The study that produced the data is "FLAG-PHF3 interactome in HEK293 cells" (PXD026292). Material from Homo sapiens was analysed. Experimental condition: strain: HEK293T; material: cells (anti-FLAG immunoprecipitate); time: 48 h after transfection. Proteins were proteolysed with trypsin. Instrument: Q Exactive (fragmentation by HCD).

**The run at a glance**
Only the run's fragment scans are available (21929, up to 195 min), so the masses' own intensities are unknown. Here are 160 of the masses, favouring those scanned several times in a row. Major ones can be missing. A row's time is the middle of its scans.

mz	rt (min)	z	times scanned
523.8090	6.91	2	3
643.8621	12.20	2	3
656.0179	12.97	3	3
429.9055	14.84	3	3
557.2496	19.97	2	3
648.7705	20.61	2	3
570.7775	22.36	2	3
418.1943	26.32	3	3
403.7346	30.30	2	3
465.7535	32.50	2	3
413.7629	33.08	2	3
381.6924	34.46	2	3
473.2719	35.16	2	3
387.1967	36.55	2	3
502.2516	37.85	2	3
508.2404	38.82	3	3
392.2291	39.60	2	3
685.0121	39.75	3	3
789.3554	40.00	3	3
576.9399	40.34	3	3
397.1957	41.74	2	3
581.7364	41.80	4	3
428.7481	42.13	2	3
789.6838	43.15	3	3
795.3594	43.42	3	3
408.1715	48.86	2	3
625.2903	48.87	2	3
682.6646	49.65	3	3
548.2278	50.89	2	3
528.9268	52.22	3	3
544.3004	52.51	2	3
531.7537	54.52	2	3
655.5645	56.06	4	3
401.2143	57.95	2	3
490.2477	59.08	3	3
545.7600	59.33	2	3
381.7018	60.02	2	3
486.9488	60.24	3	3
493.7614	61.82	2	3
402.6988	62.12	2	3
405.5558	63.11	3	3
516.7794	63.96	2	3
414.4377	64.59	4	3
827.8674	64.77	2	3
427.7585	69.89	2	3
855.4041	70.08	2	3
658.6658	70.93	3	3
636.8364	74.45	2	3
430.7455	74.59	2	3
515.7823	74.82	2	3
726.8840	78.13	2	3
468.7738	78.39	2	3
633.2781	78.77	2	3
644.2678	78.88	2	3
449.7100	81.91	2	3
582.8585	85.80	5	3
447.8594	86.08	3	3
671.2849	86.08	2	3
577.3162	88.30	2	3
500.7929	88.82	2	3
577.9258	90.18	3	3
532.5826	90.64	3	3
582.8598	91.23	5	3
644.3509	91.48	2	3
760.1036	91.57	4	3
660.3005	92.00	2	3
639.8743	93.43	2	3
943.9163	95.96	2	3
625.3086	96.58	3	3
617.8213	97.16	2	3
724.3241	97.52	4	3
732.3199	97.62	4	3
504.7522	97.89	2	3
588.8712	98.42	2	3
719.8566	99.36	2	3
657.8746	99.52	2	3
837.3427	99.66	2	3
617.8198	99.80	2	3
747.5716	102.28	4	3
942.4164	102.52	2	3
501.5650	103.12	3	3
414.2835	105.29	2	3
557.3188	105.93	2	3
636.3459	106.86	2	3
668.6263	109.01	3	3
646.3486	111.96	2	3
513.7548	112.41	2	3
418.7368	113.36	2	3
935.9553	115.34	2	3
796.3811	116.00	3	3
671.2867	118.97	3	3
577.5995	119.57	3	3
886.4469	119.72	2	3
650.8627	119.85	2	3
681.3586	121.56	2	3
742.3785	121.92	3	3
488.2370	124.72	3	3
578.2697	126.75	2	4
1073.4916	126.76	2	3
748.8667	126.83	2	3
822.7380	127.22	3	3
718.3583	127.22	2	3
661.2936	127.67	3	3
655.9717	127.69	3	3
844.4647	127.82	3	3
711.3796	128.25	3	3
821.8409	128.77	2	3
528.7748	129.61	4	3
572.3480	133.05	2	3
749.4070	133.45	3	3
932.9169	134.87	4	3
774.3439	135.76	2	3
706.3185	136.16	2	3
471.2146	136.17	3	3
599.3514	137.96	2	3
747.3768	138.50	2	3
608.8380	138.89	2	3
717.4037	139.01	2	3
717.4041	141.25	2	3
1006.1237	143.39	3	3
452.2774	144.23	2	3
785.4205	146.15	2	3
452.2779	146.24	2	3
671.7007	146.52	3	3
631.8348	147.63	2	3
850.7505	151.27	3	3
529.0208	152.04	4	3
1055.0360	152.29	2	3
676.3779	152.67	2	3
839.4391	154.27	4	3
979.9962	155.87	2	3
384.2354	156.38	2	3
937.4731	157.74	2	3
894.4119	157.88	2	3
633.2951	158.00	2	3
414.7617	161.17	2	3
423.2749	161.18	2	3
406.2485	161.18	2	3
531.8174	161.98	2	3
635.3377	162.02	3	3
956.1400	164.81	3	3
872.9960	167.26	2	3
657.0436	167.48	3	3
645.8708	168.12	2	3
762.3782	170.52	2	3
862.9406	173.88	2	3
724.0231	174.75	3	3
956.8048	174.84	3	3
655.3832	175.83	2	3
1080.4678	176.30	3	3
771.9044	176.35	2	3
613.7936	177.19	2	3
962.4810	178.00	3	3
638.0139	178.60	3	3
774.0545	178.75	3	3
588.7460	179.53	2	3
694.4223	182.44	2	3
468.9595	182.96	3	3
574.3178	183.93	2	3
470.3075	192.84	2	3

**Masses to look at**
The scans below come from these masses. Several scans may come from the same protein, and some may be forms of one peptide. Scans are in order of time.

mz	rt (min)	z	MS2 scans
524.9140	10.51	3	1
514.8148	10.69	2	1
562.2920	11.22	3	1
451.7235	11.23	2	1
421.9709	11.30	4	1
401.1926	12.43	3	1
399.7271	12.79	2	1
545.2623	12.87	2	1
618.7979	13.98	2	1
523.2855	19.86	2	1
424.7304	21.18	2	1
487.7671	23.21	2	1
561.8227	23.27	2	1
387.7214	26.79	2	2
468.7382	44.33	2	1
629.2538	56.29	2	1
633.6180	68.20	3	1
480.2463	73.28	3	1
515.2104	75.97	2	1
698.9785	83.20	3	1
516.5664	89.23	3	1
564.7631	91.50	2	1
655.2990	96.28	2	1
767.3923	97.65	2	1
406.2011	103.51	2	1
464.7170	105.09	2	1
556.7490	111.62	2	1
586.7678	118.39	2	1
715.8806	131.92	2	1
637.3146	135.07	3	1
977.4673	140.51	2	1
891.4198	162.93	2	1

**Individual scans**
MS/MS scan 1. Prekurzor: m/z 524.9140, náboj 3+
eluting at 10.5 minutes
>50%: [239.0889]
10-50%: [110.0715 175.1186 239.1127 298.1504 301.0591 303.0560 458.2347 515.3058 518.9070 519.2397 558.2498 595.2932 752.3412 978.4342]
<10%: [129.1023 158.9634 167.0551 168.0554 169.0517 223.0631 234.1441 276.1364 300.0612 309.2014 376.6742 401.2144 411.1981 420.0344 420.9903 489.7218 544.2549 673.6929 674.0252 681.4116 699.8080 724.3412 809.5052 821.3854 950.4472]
Possible sequences:
1) RHEQSGGPEHGPER 0.99
Protein: pre-mRNA 3' end processing protein WDR33 (WDR33, Q9C0J8)
Annotated peaks:
Imm-H: 110.0715
y1: 175.1186
b4^2+: 276.1364
y5^2+: 298.1504
b7^2+: 376.6742
y3: 401.2144
y7^2+: 411.1981
y4: 458.2347
b9^2+: 489.7218
parent-H2O^3+: 518.9070
parent-NH3^3+: 519.2397
b10^2+: 558.2498
y5: 595.2932
b13^2+: 699.8080
y6: 724.3412
b7: 752.3412
y7: 821.3854
a9: 950.4472
b9: 978.4342

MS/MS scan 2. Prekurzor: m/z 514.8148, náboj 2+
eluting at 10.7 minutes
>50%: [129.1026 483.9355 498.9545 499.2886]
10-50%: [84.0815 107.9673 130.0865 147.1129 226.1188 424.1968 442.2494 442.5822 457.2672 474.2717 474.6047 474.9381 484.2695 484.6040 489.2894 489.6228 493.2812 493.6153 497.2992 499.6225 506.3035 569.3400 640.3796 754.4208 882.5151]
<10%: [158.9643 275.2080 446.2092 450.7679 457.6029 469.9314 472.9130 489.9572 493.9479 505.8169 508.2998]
Possible sequences:
1) RIVEAANKK 0.99
Protein: NADH dehydrogenase [ubiquinone] 1 alpha subcomplex assembly factor 2 (NDUFAF2, Q8N183)
Annotated peaks:
Imm-K-NH3: 84.0815
y1-H2O: 129.1026
y1-NH3: 130.0865
y1: 147.1129
y2: 275.2080
parent-NH3^2+: 506.3035
b5: 569.3400
b6: 640.3796
b7: 754.4208
b8: 882.5151

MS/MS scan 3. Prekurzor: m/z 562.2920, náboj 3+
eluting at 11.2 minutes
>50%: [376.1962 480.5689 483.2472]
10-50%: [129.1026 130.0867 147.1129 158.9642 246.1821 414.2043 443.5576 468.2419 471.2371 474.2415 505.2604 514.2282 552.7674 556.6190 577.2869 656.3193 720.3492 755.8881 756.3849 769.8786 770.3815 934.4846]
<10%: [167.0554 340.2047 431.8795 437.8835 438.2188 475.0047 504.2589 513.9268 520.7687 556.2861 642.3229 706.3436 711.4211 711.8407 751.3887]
Possible sequences:
1) RERPPDHQHSAQVK 0.90
Protein: Extended synaptotagmin-2 (ESYT2, A0FGR8)
Annotated peaks:
y1-H2O: 129.1026
y1-NH3: 130.0867
y1: 147.1129
y2: 246.1821
b6^2+: 376.1962
parent-H2O^3+: 556.2861
parent-NH3^3+: 556.6190
b9^2+: 577.2869
b11^2+: 656.3193
b12-NH3^2+: 711.8407
b12^2+: 720.3492
b6: 751.3887
y13-H2O^2+: 755.8881
y13-H2O^2+ iso1: 756.3849
b13^2+: 769.8786
b13^2+ iso1: 770.3815
y8: 934.4846

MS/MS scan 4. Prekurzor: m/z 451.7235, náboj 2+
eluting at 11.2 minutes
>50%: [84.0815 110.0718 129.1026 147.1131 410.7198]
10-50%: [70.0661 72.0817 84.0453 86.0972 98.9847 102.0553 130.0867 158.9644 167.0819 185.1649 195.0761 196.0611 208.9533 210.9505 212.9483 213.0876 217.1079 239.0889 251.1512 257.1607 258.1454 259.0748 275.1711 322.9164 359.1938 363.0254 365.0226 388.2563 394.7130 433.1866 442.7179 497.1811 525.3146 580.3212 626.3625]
Possible sequences:
1) EM(+15.99)THLQK 0.99
Protein: Structural maintenance of chromosomes protein 1A (SMC1A, Q14683)
Annotated peaks:
Imm-E-H2O: 84.0453
Imm-K-NH3: 84.0815
Imm-L/I: 86.0972
a1: 102.0553
Imm-H: 110.0718
y1-H2O: 129.1026
y1-NH3: 130.0867
y1: 147.1131
b2-CH4SO: 213.0876
y2-H2O: 257.1607
y2-NH3: 258.1454
b2-H2O: 259.0748
y2: 275.1711
y3: 388.2563
parent-H2O^2+: 442.7179
b4-H2O: 497.1811
y4: 525.3146
y5: 626.3625

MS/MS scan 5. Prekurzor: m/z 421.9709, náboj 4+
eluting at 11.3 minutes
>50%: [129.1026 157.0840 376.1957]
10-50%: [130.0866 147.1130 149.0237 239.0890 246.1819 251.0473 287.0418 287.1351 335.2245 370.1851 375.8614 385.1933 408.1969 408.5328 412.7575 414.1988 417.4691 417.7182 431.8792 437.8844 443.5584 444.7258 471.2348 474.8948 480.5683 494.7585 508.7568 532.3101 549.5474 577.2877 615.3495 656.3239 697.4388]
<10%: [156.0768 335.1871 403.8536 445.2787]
Same neutral mass as scan 3, at another charge and at about the same time. Shared peaks include scan 3's b6^2+, b9^2+, b11^2+, y1 and y2.
Possible sequences:
1) RERPPDHQHSAQVK 0.99
Protein: Extended synaptotagmin-2 (ESYT2, A0FGR8)
Annotated peaks:
y1-H2O: 129.1026
y1-NH3: 130.0866
y1: 147.1130
y2: 246.1819
internal SAQ: 287.1351
y6^2+: 335.1871
b6^2+: 376.1957
b9^3+: 385.1933
b10^3+: 414.1988
parent-H2O^4+: 417.4691
parent-NH3^4+: 417.7182
b11^3+: 437.8844
b7^2+: 444.7258
y4: 445.2787
b12^3+: 480.5683
b8^2+: 508.7568
y5: 532.3101
b9^2+: 577.2877
b11^2+: 656.3239

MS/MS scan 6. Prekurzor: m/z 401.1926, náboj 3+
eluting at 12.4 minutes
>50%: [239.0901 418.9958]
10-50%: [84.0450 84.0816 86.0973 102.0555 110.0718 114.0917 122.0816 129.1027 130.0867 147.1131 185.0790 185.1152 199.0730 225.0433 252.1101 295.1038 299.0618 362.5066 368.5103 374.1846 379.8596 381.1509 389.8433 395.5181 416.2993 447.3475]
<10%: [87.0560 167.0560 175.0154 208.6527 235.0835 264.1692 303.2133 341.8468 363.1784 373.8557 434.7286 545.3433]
Possible sequences:
1) NHEM(+15.99)EEIRK 0.99
Protein: Structural maintenance of chromosomes protein 1A (SMC1A, Q14683)
Annotated peaks:
Imm-E-H2O: 84.0450
Imm-K-NH3: 84.0816
Imm-L/I: 86.0973
a1: 87.0560
Imm-E: 102.0555
Imm-H: 110.0718
y1-H2O: 129.1027
y1-NH3: 130.0867
y1: 147.1131
y3^2+: 208.6527
b2-NH3: 235.0835
b2: 252.1101
y4-H2O^2+: 264.1692
y2: 303.2133
y8^3+: 363.1784
parent-CH4SO^3+: 379.8596
b3: 381.1509
parent-NH3^3+: 395.5181
y3: 416.2993
y4: 545.3433

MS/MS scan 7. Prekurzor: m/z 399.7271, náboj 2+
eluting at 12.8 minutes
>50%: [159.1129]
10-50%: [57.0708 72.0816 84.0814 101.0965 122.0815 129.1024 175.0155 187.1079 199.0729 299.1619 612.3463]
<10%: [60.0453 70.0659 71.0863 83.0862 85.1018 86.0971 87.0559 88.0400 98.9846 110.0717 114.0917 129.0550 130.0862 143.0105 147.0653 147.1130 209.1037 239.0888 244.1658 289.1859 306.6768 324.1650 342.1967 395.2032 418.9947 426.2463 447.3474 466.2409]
Possible sequences:
1) SVSVHAAK 0.90
Protein: MICOS complex subunit MIC27 (APOOL, Q6UXV4)
Annotated peaks:
a1: 60.0453
Imm-V: 72.0816
Imm-K-NH3: 84.0814
Imm-H: 110.0717
y1-H2O: 129.1024
y1-NH3: 130.0862
y1: 147.1130
a2: 159.1129
b2: 187.1079
internal HA: 209.1037
y3: 289.1859
y6^2+: 306.6768
internal SVH: 324.1650
internal SVHA: 395.2032
y4: 426.2463
y6: 612.3463

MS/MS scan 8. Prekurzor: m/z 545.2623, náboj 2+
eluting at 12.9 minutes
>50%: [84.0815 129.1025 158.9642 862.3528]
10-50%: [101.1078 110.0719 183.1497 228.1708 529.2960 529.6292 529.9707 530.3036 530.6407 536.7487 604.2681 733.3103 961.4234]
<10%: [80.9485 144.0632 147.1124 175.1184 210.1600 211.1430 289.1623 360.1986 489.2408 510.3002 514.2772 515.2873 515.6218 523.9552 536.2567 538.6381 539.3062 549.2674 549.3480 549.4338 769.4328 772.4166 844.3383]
Possible sequences:
1) KVEEDEAGGR 0.99
Protein: Ubiquitin recognition factor in ER-associated degradation protein 1 (UFD1, Q92890)
Annotated peaks:
Imm-K-NH3: 84.0815
a1: 101.1078
y1: 175.1184
b2-H2O: 210.1600
b2-NH3: 211.1430
b2: 228.1708
y3: 289.1623
y4: 360.1986
y5: 489.2408
parent-H2O^2+: 536.2567
parent-NH3^2+: 536.7487
y6: 604.2681
y7: 733.3103
y8-H2O: 844.3383
y8: 862.3528
y9: 961.4234

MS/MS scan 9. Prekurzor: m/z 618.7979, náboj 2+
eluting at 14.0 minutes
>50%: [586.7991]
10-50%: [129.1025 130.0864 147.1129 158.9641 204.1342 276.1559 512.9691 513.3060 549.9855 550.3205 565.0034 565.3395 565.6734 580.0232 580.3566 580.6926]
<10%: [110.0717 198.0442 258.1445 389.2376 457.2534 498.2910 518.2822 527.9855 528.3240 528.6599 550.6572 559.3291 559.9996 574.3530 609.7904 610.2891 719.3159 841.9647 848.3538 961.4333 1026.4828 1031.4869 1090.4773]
Possible sequences:
1) RKGDM(+15.99)DELEK 0.99
Protein: Structural maintenance of chromosomes protein 1A (SMC1A, Q14683)
Annotated peaks:
y1-H2O: 129.1025
y1-NH3: 130.0864
y1: 147.1129
y2-H2O: 258.1445
y2: 276.1559
y3: 389.2376
b4: 457.2534
y4: 518.2822
parent-CH4SO^2+: 586.7991
parent-H2O^2+: 609.7904
parent-NH3^2+: 610.2891
b6: 719.3159
b7: 848.3538
b8: 961.4333
b9-CH4SO: 1026.4828
b9: 1090.4773

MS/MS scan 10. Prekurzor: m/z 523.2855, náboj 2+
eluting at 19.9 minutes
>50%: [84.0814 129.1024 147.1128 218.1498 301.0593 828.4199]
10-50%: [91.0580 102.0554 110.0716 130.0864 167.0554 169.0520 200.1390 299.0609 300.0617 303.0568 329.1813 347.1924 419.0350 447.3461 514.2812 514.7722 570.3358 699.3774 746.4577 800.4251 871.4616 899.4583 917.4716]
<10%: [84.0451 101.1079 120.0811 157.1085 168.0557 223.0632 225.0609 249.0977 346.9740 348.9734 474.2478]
Possible sequences:
1) RQVSVEEAK 0.99
Protein: Ras-related protein Ral-A (RALA, P11233)
Annotated peaks:
Imm-E-H2O: 84.0451
Imm-K-NH3: 84.0814
Imm-K: 101.1079
Imm-E: 102.0554
y1-H2O: 129.1024
y1-NH3: 130.0864
y1: 147.1128
y2-H2O: 200.1390
y2: 218.1498
y3-H2O: 329.1813
y3: 347.1924
parent-H2O^2+: 514.2812
parent-NH3^2+: 514.7722
b5: 570.3358
b6: 699.3774
a7: 800.4251
b7: 828.4199
a8: 871.4616
b8: 899.4583

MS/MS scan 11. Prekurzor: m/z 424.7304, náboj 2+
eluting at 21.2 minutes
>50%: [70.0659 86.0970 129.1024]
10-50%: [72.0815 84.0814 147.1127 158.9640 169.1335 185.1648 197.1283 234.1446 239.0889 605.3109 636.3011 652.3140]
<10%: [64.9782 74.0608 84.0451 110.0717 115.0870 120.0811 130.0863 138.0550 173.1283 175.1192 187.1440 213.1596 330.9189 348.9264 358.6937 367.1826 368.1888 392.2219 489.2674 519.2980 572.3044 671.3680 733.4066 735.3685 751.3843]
Possible sequences:
1) IVM(+15.99)EAAAK 0.99
Protein: Aldehyde dehydrogenase family 3 member A2 (ALDH3A2, P51648)
Annotated peaks:
Imm-V: 72.0815
Imm-E-H2O: 84.0451
Imm-K-NH3: 84.0814
Imm-L/I: 86.0970
y1-H2O: 129.1024
y1-NH3: 130.0863
y1: 147.1127
a2: 185.1648
b2: 213.1596
y7^2+: 368.1888
y5: 489.2674
y6-CH4SO: 572.3044
y6: 636.3011
y7-CH4SO: 671.3680
y7: 735.3685

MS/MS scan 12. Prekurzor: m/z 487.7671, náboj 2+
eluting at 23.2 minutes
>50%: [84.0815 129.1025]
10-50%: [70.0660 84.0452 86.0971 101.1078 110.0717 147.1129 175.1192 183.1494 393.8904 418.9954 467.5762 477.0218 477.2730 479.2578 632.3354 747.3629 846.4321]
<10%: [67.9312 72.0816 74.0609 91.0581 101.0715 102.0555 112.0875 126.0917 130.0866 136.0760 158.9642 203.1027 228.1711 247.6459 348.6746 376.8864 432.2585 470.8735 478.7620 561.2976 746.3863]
Possible sequences:
1) KVDAETVGR 0.99
Protein: Uridine 5'-monophosphate synthase (UMPS, P11172)
Annotated peaks:
Imm-V: 72.0816
Imm-T: 74.0609
Imm-E-H2O: 84.0452
Imm-K-NH3: 84.0815
a1: 101.1078
Imm-E: 102.0555
Imm-R-NH3: 112.0875
y1: 175.1192
b2: 228.1711
y4: 432.2585
parent-H2O^2+: 478.7620
parent-NH3^2+: 479.2578
y5: 561.2976
y6: 632.3354
y7: 747.3629
y8: 846.4321

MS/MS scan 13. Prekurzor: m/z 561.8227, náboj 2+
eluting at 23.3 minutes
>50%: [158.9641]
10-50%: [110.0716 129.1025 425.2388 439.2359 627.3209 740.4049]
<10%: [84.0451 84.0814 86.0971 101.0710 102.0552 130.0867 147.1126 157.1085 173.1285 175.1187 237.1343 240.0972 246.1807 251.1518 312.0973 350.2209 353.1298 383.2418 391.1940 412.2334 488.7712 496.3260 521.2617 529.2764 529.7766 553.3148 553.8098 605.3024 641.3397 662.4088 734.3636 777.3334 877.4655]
Possible sequences:
1) RQVQDLHVK 0.99
Protein: Protein Hook homolog 1 (HOOK1, Q9UJC3)
Annotated peaks:
Imm-Q-NH3: 84.0451
Imm-K-NH3: 84.0814
Imm-L/I: 86.0971
Imm-Q: 101.0710
Imm-H: 110.0716
y1-H2O: 129.1025
y1-NH3: 130.0867
y1: 147.1126
y2: 246.1807
internal LHV: 350.2209
y3: 383.2418
b7^2+: 439.2359
b8^2+: 488.7712
y4: 496.3260
parent-NH3^2+: 553.3148
b5: 627.3209
b6: 740.4049
b7: 877.4655

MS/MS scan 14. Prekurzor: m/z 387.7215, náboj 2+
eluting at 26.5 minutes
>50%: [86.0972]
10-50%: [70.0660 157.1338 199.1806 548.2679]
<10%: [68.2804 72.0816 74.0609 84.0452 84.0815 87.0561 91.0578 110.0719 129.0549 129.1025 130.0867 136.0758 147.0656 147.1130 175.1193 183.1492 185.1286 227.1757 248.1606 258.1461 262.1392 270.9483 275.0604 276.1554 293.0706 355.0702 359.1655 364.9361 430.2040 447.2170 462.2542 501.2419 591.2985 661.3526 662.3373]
Possible sequences:
1) ILTGGADK 0.98
Protein: Pre-mRNA-processing factor 19 (PRPF19, Q9UMS4)
Annotated peaks:
Imm-T: 74.0609
Imm-K-NH3: 84.0815
Imm-L/I: 86.0972
y1-H2O: 129.1025
y1-NH3: 130.0867
y1: 147.1130
a2: 199.1806
b2: 227.1757
y2: 262.1392
y5: 447.2170
y6: 548.2679
y7: 661.3526

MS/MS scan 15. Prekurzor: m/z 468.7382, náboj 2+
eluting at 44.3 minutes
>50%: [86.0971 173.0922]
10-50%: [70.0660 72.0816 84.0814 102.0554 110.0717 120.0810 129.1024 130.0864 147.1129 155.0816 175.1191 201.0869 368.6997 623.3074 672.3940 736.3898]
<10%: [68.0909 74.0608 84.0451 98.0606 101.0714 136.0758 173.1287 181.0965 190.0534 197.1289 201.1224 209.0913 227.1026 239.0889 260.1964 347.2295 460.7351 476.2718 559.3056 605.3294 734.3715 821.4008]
Possible sequences:
1) AEIM(+15.99)ESIK 0.99
Protein: Structural maintenance of chromosomes protein 1A (SMC1A, Q14683)
Annotated peaks:
Imm-E-H2O: 84.0451
Imm-K-NH3: 84.0814
Imm-L/I: 86.0971
Imm-E: 102.0554
y1-H2O: 129.1024
y1-NH3: 130.0864
y1: 147.1129
a2: 173.0922
internal SI-CO: 173.1287
b2: 201.0869
internal SI: 201.1224
y2: 260.1964
y3: 347.2295
y6^2+: 368.6997
y4: 476.2718
y5-CH4SO: 559.3056
y5: 623.3074
y6-CH4SO: 672.3940
y6: 736.3898

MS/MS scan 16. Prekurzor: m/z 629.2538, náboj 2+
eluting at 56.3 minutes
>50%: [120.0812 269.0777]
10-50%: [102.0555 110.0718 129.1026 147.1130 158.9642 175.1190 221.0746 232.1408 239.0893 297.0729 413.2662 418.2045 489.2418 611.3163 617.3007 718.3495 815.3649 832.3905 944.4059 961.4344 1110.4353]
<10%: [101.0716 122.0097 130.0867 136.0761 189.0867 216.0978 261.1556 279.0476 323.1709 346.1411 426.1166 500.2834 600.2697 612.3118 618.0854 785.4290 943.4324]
Possible sequences:
1) FC(+45.99)ENTQAGEGR 0.99
Protein: Golgi apparatus protein 1 (GLG1, Q92896)
Annotated peaks:
Imm-Q: 101.0716
Imm-E: 102.0555
Imm-F: 120.0812
y1: 175.1190
internal NT: 216.0978
y2: 232.1408
a2: 269.0777
internal C(+45.99)E: 279.0476
b2: 297.0729
y4: 418.2045
b3: 426.1166
y5: 489.2418
y6-NH3: 600.2697
y6: 617.3007
y7: 718.3495
y8-NH3: 815.3649
y8: 832.3905
y9-H2O: 943.4324
y9-NH3: 944.4059
y9: 961.4344
y10: 1110.4353

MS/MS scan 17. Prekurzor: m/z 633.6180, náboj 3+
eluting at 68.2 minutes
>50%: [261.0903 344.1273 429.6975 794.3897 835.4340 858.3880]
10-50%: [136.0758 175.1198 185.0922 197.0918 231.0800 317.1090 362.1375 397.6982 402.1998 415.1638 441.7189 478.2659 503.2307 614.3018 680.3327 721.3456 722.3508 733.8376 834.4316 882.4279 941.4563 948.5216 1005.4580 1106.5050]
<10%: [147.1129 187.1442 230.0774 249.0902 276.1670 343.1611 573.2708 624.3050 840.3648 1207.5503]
Possible sequences:
1) (+42.01)-AM(+15.99)TAGTTTTFPM(+15.99)SNHTR 0.99
Protein: Serine/threonine-protein kinase 38-like (STK38L, Q9Y2H1)
Annotated peaks:
y1: 175.1198
b2-CH4SO: 197.0918
internal M(+15.99)T-H2O: 231.0800
internal M(+15.99)T: 249.0902
b2: 261.0903
y2: 276.1670
b3-H2O: 344.1273
b3: 362.1375
y7-CH4SO^2+: 397.6982
b4-H2O: 415.1638
y7^2+: 429.6975
y8^2+: 503.2307
y5: 614.3018
y13^2+: 733.8376
y7-CH4SO: 794.3897
y7: 858.3880
y8-CH4SO: 941.4563
y8: 1005.4580
y9: 1106.5050
y10: 1207.5503

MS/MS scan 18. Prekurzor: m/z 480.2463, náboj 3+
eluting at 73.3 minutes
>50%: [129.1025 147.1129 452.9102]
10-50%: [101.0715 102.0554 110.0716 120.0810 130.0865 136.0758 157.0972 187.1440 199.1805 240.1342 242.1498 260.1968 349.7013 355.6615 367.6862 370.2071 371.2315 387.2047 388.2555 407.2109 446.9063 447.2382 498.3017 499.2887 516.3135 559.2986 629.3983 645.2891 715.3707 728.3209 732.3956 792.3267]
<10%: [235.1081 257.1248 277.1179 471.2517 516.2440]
Possible sequences:
1) EKFEEM(+15.99)IQQIK 0.99
Protein: T-complex protein 1 subunit epsilon (CCT5, P48643)
Annotated peaks:
Imm-Q: 101.0715
a1: 102.0554
Imm-F: 120.0810
y1-H2O: 129.1025
y1-NH3: 130.0865
y1: 147.1129
b2-H2O: 240.1342
internal IQ: 242.1498
internal QQ: 257.1248
y2: 260.1968
internal FE: 277.1179
internal IQQ: 370.2071
y3-NH3: 371.2315
b3-H2O: 387.2047
y3: 388.2555
y4-H2O: 498.3017
y4-NH3: 499.2887
b4-H2O: 516.2440
y4: 516.3135
y5: 629.3983
b5-H2O: 645.2891
b6-H2O: 792.3267

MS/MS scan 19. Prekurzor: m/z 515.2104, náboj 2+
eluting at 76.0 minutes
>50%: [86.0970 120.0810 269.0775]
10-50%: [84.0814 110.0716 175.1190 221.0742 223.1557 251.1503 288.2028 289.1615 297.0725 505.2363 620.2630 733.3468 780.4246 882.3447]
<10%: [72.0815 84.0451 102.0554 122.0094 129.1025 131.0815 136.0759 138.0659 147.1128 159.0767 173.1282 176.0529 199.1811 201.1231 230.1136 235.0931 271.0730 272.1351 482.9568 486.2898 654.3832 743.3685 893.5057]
Possible sequences:
1) FC(+45.99)IDSENR 0.99
Protein: Serine/threonine-protein kinase 38-like (STK38L, Q9Y2H1)
Annotated peaks:
Imm-E-H2O: 84.0451
Imm-L/I: 86.0970
Imm-E: 102.0554
Imm-F: 120.0810
y1: 175.1190
a2: 269.0775
y2-NH3: 272.1351
y2: 289.1615
b2: 297.0725
y4: 505.2363
y5: 620.2630
y6: 733.3468
y7: 882.3447

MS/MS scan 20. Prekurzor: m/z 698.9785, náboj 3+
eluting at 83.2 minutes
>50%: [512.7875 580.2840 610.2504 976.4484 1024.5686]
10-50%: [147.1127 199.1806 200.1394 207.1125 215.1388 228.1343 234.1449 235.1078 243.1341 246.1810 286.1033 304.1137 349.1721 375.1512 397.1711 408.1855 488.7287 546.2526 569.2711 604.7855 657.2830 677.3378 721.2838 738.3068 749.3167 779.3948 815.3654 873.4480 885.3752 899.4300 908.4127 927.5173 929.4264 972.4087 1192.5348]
Possible sequences:
1) NLTHNPPSDFSFQNM(+15.99)N(+0.98)SK 0.98
Protein: Serine/threonine-protein kinase 38-like (STK38L, Q9Y2H1)
Annotated peaks:
y1: 147.1127
a2: 200.1394
internal FS-CO: 207.1125
internal LT: 215.1388
b2: 228.1343
y2: 234.1449
internal FS: 235.1078
y3: 349.1721
internal PPSD: 397.1711
b9^2+: 488.7287
y5-CH4SO: 546.2526
b5: 580.2840
y5: 610.2504
b6: 677.3378
y6-NH3: 721.2838
y6: 738.3068
y13-H2O^2+: 749.3167
y7: 885.3752
y8-CH4SO: 908.4127
y8: 972.4087
b9: 976.4484
b11-H2O: 1192.5348

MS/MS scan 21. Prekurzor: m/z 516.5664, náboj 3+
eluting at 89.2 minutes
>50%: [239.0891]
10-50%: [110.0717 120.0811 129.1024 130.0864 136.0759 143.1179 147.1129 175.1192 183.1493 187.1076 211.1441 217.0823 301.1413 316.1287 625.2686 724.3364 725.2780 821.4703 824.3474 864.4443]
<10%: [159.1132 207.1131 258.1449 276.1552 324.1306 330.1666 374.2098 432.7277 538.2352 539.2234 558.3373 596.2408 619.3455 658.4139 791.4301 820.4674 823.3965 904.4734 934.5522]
Possible sequences:
1) DAHSQGEVVSC(+45.99)LEK 0.99
Protein: Golgi apparatus protein 1 (GLG1, Q92896)
Annotated peaks:
Imm-H: 110.0717
y1-H2O: 129.1024
y1-NH3: 130.0864
y1: 147.1129
y2-H2O: 258.1449
y2: 276.1552
b3: 324.1306
y4: 538.2352
b5: 539.2234
b6: 596.2408
y5: 625.2686
y6: 724.3364
b7: 725.2780
y7: 823.3965
b8: 824.3474

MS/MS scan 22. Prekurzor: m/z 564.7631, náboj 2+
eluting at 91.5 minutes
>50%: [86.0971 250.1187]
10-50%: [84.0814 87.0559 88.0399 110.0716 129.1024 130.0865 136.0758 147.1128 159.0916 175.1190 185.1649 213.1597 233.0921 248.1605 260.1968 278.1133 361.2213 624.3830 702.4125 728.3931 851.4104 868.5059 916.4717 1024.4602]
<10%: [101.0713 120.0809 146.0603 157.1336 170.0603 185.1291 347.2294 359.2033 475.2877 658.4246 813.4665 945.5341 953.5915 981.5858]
Possible sequences:
1) NYC(+45.99)NIQVTK 0.99
Protein: Coatomer subunit delta (ARCN1, P48444)
Annotated peaks:
Imm-K-NH3: 84.0814
Imm-L/I: 86.0971
a1: 87.0559
Imm-Q: 101.0713
y1-H2O: 129.1024
y1-NH3: 130.0865
Imm-Y: 136.0758
y1: 147.1128
y2: 248.1605
a2: 250.1187
b2: 278.1133
y3: 347.2294
y4: 475.2877
y6: 702.4125
y7: 851.4104

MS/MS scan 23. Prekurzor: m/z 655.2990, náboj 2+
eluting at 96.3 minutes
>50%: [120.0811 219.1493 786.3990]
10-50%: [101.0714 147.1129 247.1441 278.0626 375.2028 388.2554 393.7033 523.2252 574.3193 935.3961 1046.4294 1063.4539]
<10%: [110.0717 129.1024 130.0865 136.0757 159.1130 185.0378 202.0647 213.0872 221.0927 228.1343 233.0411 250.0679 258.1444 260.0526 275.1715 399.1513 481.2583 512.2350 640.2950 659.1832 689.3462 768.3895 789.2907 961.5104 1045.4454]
Possible sequences:
1) FVQC(+45.99)PDGELQK 0.99
Protein: RuvB-like 2 (RUVBL2, Q9Y230)
Annotated peaks:
Imm-Q: 101.0714
Imm-F: 120.0811
y1-H2O: 129.1024
y1-NH3: 130.0865
y1: 147.1129
internal PD: 213.0872
a2: 219.1493
internal VQ: 228.1343
b2: 247.1441
internal QC(+45.99)-CO: 250.0679
y2-NH3: 258.1444
y2: 275.1715
internal QC(+45.99): 278.0626
b3: 375.2028
y3: 388.2554
y7^2+: 393.7033
internal PDGE: 399.1513
internal PDGEL: 512.2350
y9-H2O^2+: 523.2252
y5: 574.3193
internal PDGELQ: 640.2950
y6: 689.3462
y7-H2O: 768.3895
y7: 786.3990
y8: 935.3961
y9-H2O: 1045.4454
y9-NH3: 1046.4294
y9: 1063.4539

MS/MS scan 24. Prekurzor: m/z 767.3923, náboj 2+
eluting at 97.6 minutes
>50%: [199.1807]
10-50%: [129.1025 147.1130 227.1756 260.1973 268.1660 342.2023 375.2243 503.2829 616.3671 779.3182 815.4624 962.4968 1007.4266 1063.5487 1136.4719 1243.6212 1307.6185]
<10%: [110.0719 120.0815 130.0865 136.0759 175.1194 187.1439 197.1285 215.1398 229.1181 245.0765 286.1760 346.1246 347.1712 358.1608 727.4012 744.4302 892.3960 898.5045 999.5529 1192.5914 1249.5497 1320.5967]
Possible sequences:
1) IIDETM(+15.99)AQLQDLK 0.99
Protein: Structural maintenance of chromosomes protein 1A (SMC1A, Q14683)
Annotated peaks:
y1-H2O: 129.1025
y1-NH3: 130.0865
y1: 147.1130
a2: 199.1807
b2: 227.1756
internal ID: 229.1181
internal DE: 245.0765
y2: 260.1973
b3: 342.2023
internal DET: 346.1246
internal IDE: 358.1608
y3: 375.2243
y4: 503.2829
y5: 616.3671
y6-NH3: 727.4012
y6: 744.4302
y7: 815.4624
y8-CH4SO: 898.5045
y8: 962.4968
y9-CH4SO: 999.5529
y9: 1063.5487
y10: 1192.5914
y11-CH4SO: 1243.6212
y11: 1307.6185

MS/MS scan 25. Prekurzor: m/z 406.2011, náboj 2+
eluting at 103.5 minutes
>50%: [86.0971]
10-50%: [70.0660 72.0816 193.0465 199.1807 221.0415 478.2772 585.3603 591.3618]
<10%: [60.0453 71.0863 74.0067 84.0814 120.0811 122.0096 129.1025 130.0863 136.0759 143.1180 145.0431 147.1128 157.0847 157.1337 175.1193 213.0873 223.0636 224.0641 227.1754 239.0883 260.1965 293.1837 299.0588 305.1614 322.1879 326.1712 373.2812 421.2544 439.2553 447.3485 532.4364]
Possible sequences:
1) C(+45.99)ALGVFR 0.99
Protein: 26S proteasome non-ATPase regulatory subunit 2 (PSMD2, Q13200)
Annotated peaks:
Imm-V: 72.0816
Imm-L/I: 86.0971
Imm-F: 120.0811
a1: 122.0096
y1: 175.1193
a2: 193.0465
b2: 221.0415
y2-NH3: 305.1614
y2: 322.1879
y3: 421.2544
y4: 478.2772
y5: 591.3618

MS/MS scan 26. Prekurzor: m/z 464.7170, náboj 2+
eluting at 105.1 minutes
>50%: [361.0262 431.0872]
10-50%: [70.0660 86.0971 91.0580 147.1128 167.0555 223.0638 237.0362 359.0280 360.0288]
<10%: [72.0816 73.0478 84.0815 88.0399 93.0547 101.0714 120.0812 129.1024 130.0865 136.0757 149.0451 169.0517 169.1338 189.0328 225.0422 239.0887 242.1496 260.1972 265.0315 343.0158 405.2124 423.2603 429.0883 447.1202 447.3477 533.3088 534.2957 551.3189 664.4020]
Possible sequences:
1) DC(+45.99)IQYIK 0.99
Protein: Structural maintenance of chromosomes protein 1A (SMC1A, Q14683)
Annotated peaks:
Imm-K-NH3: 84.0815
Imm-L/I: 86.0971
a1: 88.0399
Imm-Q: 101.0714
y1-H2O: 129.1024
y1-NH3: 130.0865
Imm-Y: 136.0757
y1: 147.1128
a2: 237.0362
y2: 260.1972
b2: 265.0315
internal IQY: 405.2124
y3: 423.2603
y4-H2O: 533.3088
y4-NH3: 534.2957
y4: 551.3189
y5: 664.4020

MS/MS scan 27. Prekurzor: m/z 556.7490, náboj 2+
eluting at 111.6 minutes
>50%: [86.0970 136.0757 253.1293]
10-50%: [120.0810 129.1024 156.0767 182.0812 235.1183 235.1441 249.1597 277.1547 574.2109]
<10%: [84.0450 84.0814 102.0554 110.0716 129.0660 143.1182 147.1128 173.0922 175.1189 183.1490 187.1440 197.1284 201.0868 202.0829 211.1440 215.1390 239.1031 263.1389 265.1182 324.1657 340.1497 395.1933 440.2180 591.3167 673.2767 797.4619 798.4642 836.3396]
Possible sequences:
1) LYYVC(+45.99)TAPH 0.99
Protein: DNA-directed RNA polymerase II subunit RPB9 (POLR2I, P36954)
Annotated peaks:
Imm-L/I: 86.0970
Imm-H: 110.0716
Imm-Y: 136.0757
y1: 156.0767
internal TA: 173.0922
y2-H2O: 235.1183
internal YV-CO: 235.1441
a2: 249.1597
y2: 253.1293
internal YV: 263.1389
b2: 277.1547
y3: 324.1657
b3: 440.2180
y5: 574.2109
y6: 673.2767
y7: 836.3396

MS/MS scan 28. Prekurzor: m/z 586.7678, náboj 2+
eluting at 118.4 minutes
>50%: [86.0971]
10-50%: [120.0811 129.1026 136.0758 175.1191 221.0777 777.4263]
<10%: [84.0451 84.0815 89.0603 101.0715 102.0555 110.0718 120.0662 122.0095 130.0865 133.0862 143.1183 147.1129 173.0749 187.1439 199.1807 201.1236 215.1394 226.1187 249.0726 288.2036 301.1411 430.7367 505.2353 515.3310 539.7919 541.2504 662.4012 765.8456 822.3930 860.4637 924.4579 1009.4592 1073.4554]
Possible sequences:
1) VC(+45.99)M(+15.99)DFNIIR 0.99
Protein: Isoleucine--tRNA ligase, cytoplasmic (IARS1, P41252)
Annotated peaks:
Imm-L/I: 86.0971
Imm-F: 120.0811
y1: 175.1191
a2: 221.0777
b2: 249.0726
y2: 288.2036
y4: 515.3310
y5: 662.4012
y6: 777.4263
y7-CH4SO: 860.4637
y7: 924.4579
y8-CH4SO: 1009.4592
y8: 1073.4554

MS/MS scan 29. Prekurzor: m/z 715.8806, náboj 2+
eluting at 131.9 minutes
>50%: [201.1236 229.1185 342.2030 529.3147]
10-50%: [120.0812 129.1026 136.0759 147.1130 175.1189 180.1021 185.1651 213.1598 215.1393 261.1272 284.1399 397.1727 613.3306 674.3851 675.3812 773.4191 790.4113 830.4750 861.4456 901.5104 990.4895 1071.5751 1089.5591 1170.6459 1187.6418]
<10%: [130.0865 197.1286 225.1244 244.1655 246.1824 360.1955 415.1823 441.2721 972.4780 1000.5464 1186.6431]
Possible sequences:
1) DILVEADGAW(+15.99)VVK 0.70
Protein: Serine/threonine-protein kinase 38-like (STK38L, Q9Y2H1), if the peptide is right
Annotated peaks:
y1-H2O: 129.1026
y1-NH3: 130.0865
y1: 147.1130
internal LV-CO: 185.1651
a2: 201.1236
internal LV: 213.1598
b2: 229.1185
y2: 246.1824
b3: 342.2030
internal VEAD: 415.1823
b4: 441.2721
y4-H2O: 529.3147
y6: 675.3812
y7: 790.4113
y8: 861.4456
y9-H2O: 972.4780
y9: 990.4895
y10: 1089.5591

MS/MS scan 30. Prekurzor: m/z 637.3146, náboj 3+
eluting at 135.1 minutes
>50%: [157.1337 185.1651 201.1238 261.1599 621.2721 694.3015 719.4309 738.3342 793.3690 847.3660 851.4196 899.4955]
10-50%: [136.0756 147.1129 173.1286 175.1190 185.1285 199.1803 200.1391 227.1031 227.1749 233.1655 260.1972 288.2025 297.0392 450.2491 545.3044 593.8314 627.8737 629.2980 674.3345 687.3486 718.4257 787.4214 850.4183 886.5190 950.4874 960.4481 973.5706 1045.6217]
Possible sequences:
1) M(+15.99)PGGYVPEIVISEM(+15.99)DIK 0.90
Protein: UDP-N-acetylglucosamine transferase subunit ALG13 (ALG13, Q9NP73)
Annotated peaks:
Imm-Y: 136.0756
y1: 147.1129
y2: 260.1972
b6: 621.2721
y6-CH4SO: 674.3345
y6: 738.3342
y7-CH4SO: 787.4214
b8: 847.3660
y7: 851.4196
y8: 950.4874
b9: 960.4481

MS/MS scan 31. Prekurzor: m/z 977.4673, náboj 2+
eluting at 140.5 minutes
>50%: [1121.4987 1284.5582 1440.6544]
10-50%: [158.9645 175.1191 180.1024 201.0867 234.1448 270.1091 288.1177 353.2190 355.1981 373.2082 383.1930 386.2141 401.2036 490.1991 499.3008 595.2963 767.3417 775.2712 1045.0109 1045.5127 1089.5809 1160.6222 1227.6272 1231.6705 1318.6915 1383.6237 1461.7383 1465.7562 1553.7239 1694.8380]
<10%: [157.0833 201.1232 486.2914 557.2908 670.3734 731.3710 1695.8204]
Possible sequences:
1) AESLIGVYPEQGDC(+45.99)VISK 0.99
Protein: Structural maintenance of chromosomes protein 1A (SMC1A, Q14683)
Annotated peaks:
b2: 201.0867
internal SL: 201.1232
y2: 234.1448
b3-H2O: 270.1091
b3: 288.1177
a4: 373.2082
b4-H2O: 383.1930
b4: 401.2036
y5: 595.2963
b7: 670.3734
y7: 767.3417
y10: 1121.4987
y11: 1284.5582
y12: 1383.6237
y13: 1440.6544
y14: 1553.7239

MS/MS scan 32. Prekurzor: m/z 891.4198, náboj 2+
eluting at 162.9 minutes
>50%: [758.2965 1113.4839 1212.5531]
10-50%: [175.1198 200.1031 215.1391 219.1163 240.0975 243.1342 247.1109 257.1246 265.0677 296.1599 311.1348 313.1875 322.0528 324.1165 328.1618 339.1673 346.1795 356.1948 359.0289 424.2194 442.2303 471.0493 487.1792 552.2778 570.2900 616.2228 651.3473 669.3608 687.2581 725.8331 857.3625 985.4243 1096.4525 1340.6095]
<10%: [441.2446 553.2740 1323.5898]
Possible sequences:
1) ELAQQVQQVAAEYC(+45.99)R 0.99
Protein: Probable ATP-dependent RNA helicase DDX5 (DDX5, P17844)
Annotated peaks:
y1: 175.1198
internal AQ: 200.1031
a2: 215.1391
b2: 243.1342
internal QQ: 257.1246
b3-H2O: 296.1599
internal LAQ: 313.1875
y2: 324.1165
internal AQQ: 328.1618
internal QQV: 356.1948
b4-H2O: 424.2194
internal LAQQ: 441.2446
b4: 442.2303
y3: 487.1792
b5-H2O: 552.2778
b5: 570.2900
y4: 616.2228
b6-H2O: 651.3473
b6: 669.3608
y5: 687.2581
y12-H2O^2+: 725.8331
y6: 758.2965
y7: 857.3625
y8: 985.4243
y9-NH3: 1096.4525
y9: 1113.4839
y10: 1212.5531
y11-NH3: 1323.5898
y11: 1340.6095

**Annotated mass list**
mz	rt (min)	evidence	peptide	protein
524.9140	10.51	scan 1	RHEQSGGPEHGPER	WDR33
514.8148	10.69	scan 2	RIVEAANKK	NDUFAF2
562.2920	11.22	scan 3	RERPPDHQHSAQVK	ESYT2
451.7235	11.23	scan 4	EM(+15.99)THLQK	SMC1A
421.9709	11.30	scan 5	RERPPDHQHSAQVK	ESYT2
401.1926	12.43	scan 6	NHEM(+15.99)EEIRK	SMC1A
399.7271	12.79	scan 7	SVSVHAAK	APOOL
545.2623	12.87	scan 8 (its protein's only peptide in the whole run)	KVEEDEAGGR	UFD1 (rests on one peptide)
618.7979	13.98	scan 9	RKGDM(+15.99)DELEK	SMC1A
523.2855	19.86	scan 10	RQVSVEEAK	RALA
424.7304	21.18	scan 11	IVM(+15.99)EAAAK	ALDH3A2
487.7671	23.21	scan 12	KVDAETVGR	UMPS
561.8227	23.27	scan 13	RQVQDLHVK	HOOK1
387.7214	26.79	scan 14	ILTGGADK	PRPF19
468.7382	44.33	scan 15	AEIM(+15.99)ESIK	SMC1A
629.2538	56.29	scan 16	FC(+45.99)ENTQAGEGR	GLG1
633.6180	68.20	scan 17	(+42.01)-AM(+15.99)TAGTTTTFPM(+15.99)SNHTR	STK38L
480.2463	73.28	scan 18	EKFEEM(+15.99)IQQIK	CCT5
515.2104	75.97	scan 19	FC(+45.99)IDSENR	STK38L
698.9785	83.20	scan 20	NLTHNPPSDFSFQNM(+15.99)N(+0.98)SK	STK38L
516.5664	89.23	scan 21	DAHSQGEVVSC(+45.99)LEK	GLG1
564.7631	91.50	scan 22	NYC(+45.99)NIQVTK	ARCN1
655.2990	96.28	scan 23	FVQC(+45.99)PDGELQK	RUVBL2
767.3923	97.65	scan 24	IIDETM(+15.99)AQLQDLK	SMC1A
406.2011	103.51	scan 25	C(+45.99)ALGVFR	PSMD2
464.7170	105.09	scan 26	DC(+45.99)IQYIK	SMC1A
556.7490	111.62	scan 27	LYYVC(+45.99)TAPH	POLR2I
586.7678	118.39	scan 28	VC(+45.99)M(+15.99)DFNIIR	IARS1
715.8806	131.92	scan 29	DILVEADGAW(+15.99)VVK (uncertain)	STK38L, if the peptide is right
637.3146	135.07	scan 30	M(+15.99)PGGYVPEIVISEM(+15.99)DIK	ALG13
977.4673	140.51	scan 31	AESLIGVYPEQGDC(+45.99)VISK	SMC1A
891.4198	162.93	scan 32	ELAQQVQQVAAEYC(+45.99)R	DDX5

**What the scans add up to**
- Scans 4, 6, 9, 15, 24, 26 and 31: 7 peptides of Structural maintenance of chromosomes protein 1A (SMC1A, Q14683). These scans cover residues 329-338, 501-508, 555-561, 862-874, 888-896, 904-910 and 1197-1214 of its 1233 residues.
- Scans 16 and 21: 2 peptides of Golgi apparatus protein 1 (GLG1, Q92896). These scans cover residues 259-272 and 323-333 of its 1179 residues.
- Scans 17, 19 and 20: 3 peptides of Serine/threonine-protein kinase 38-like (STK38L, Q9Y2H1). These scans cover residues 2-18, 249-266 and 361-368 of its 464 residues. Scan 29 may belong here too.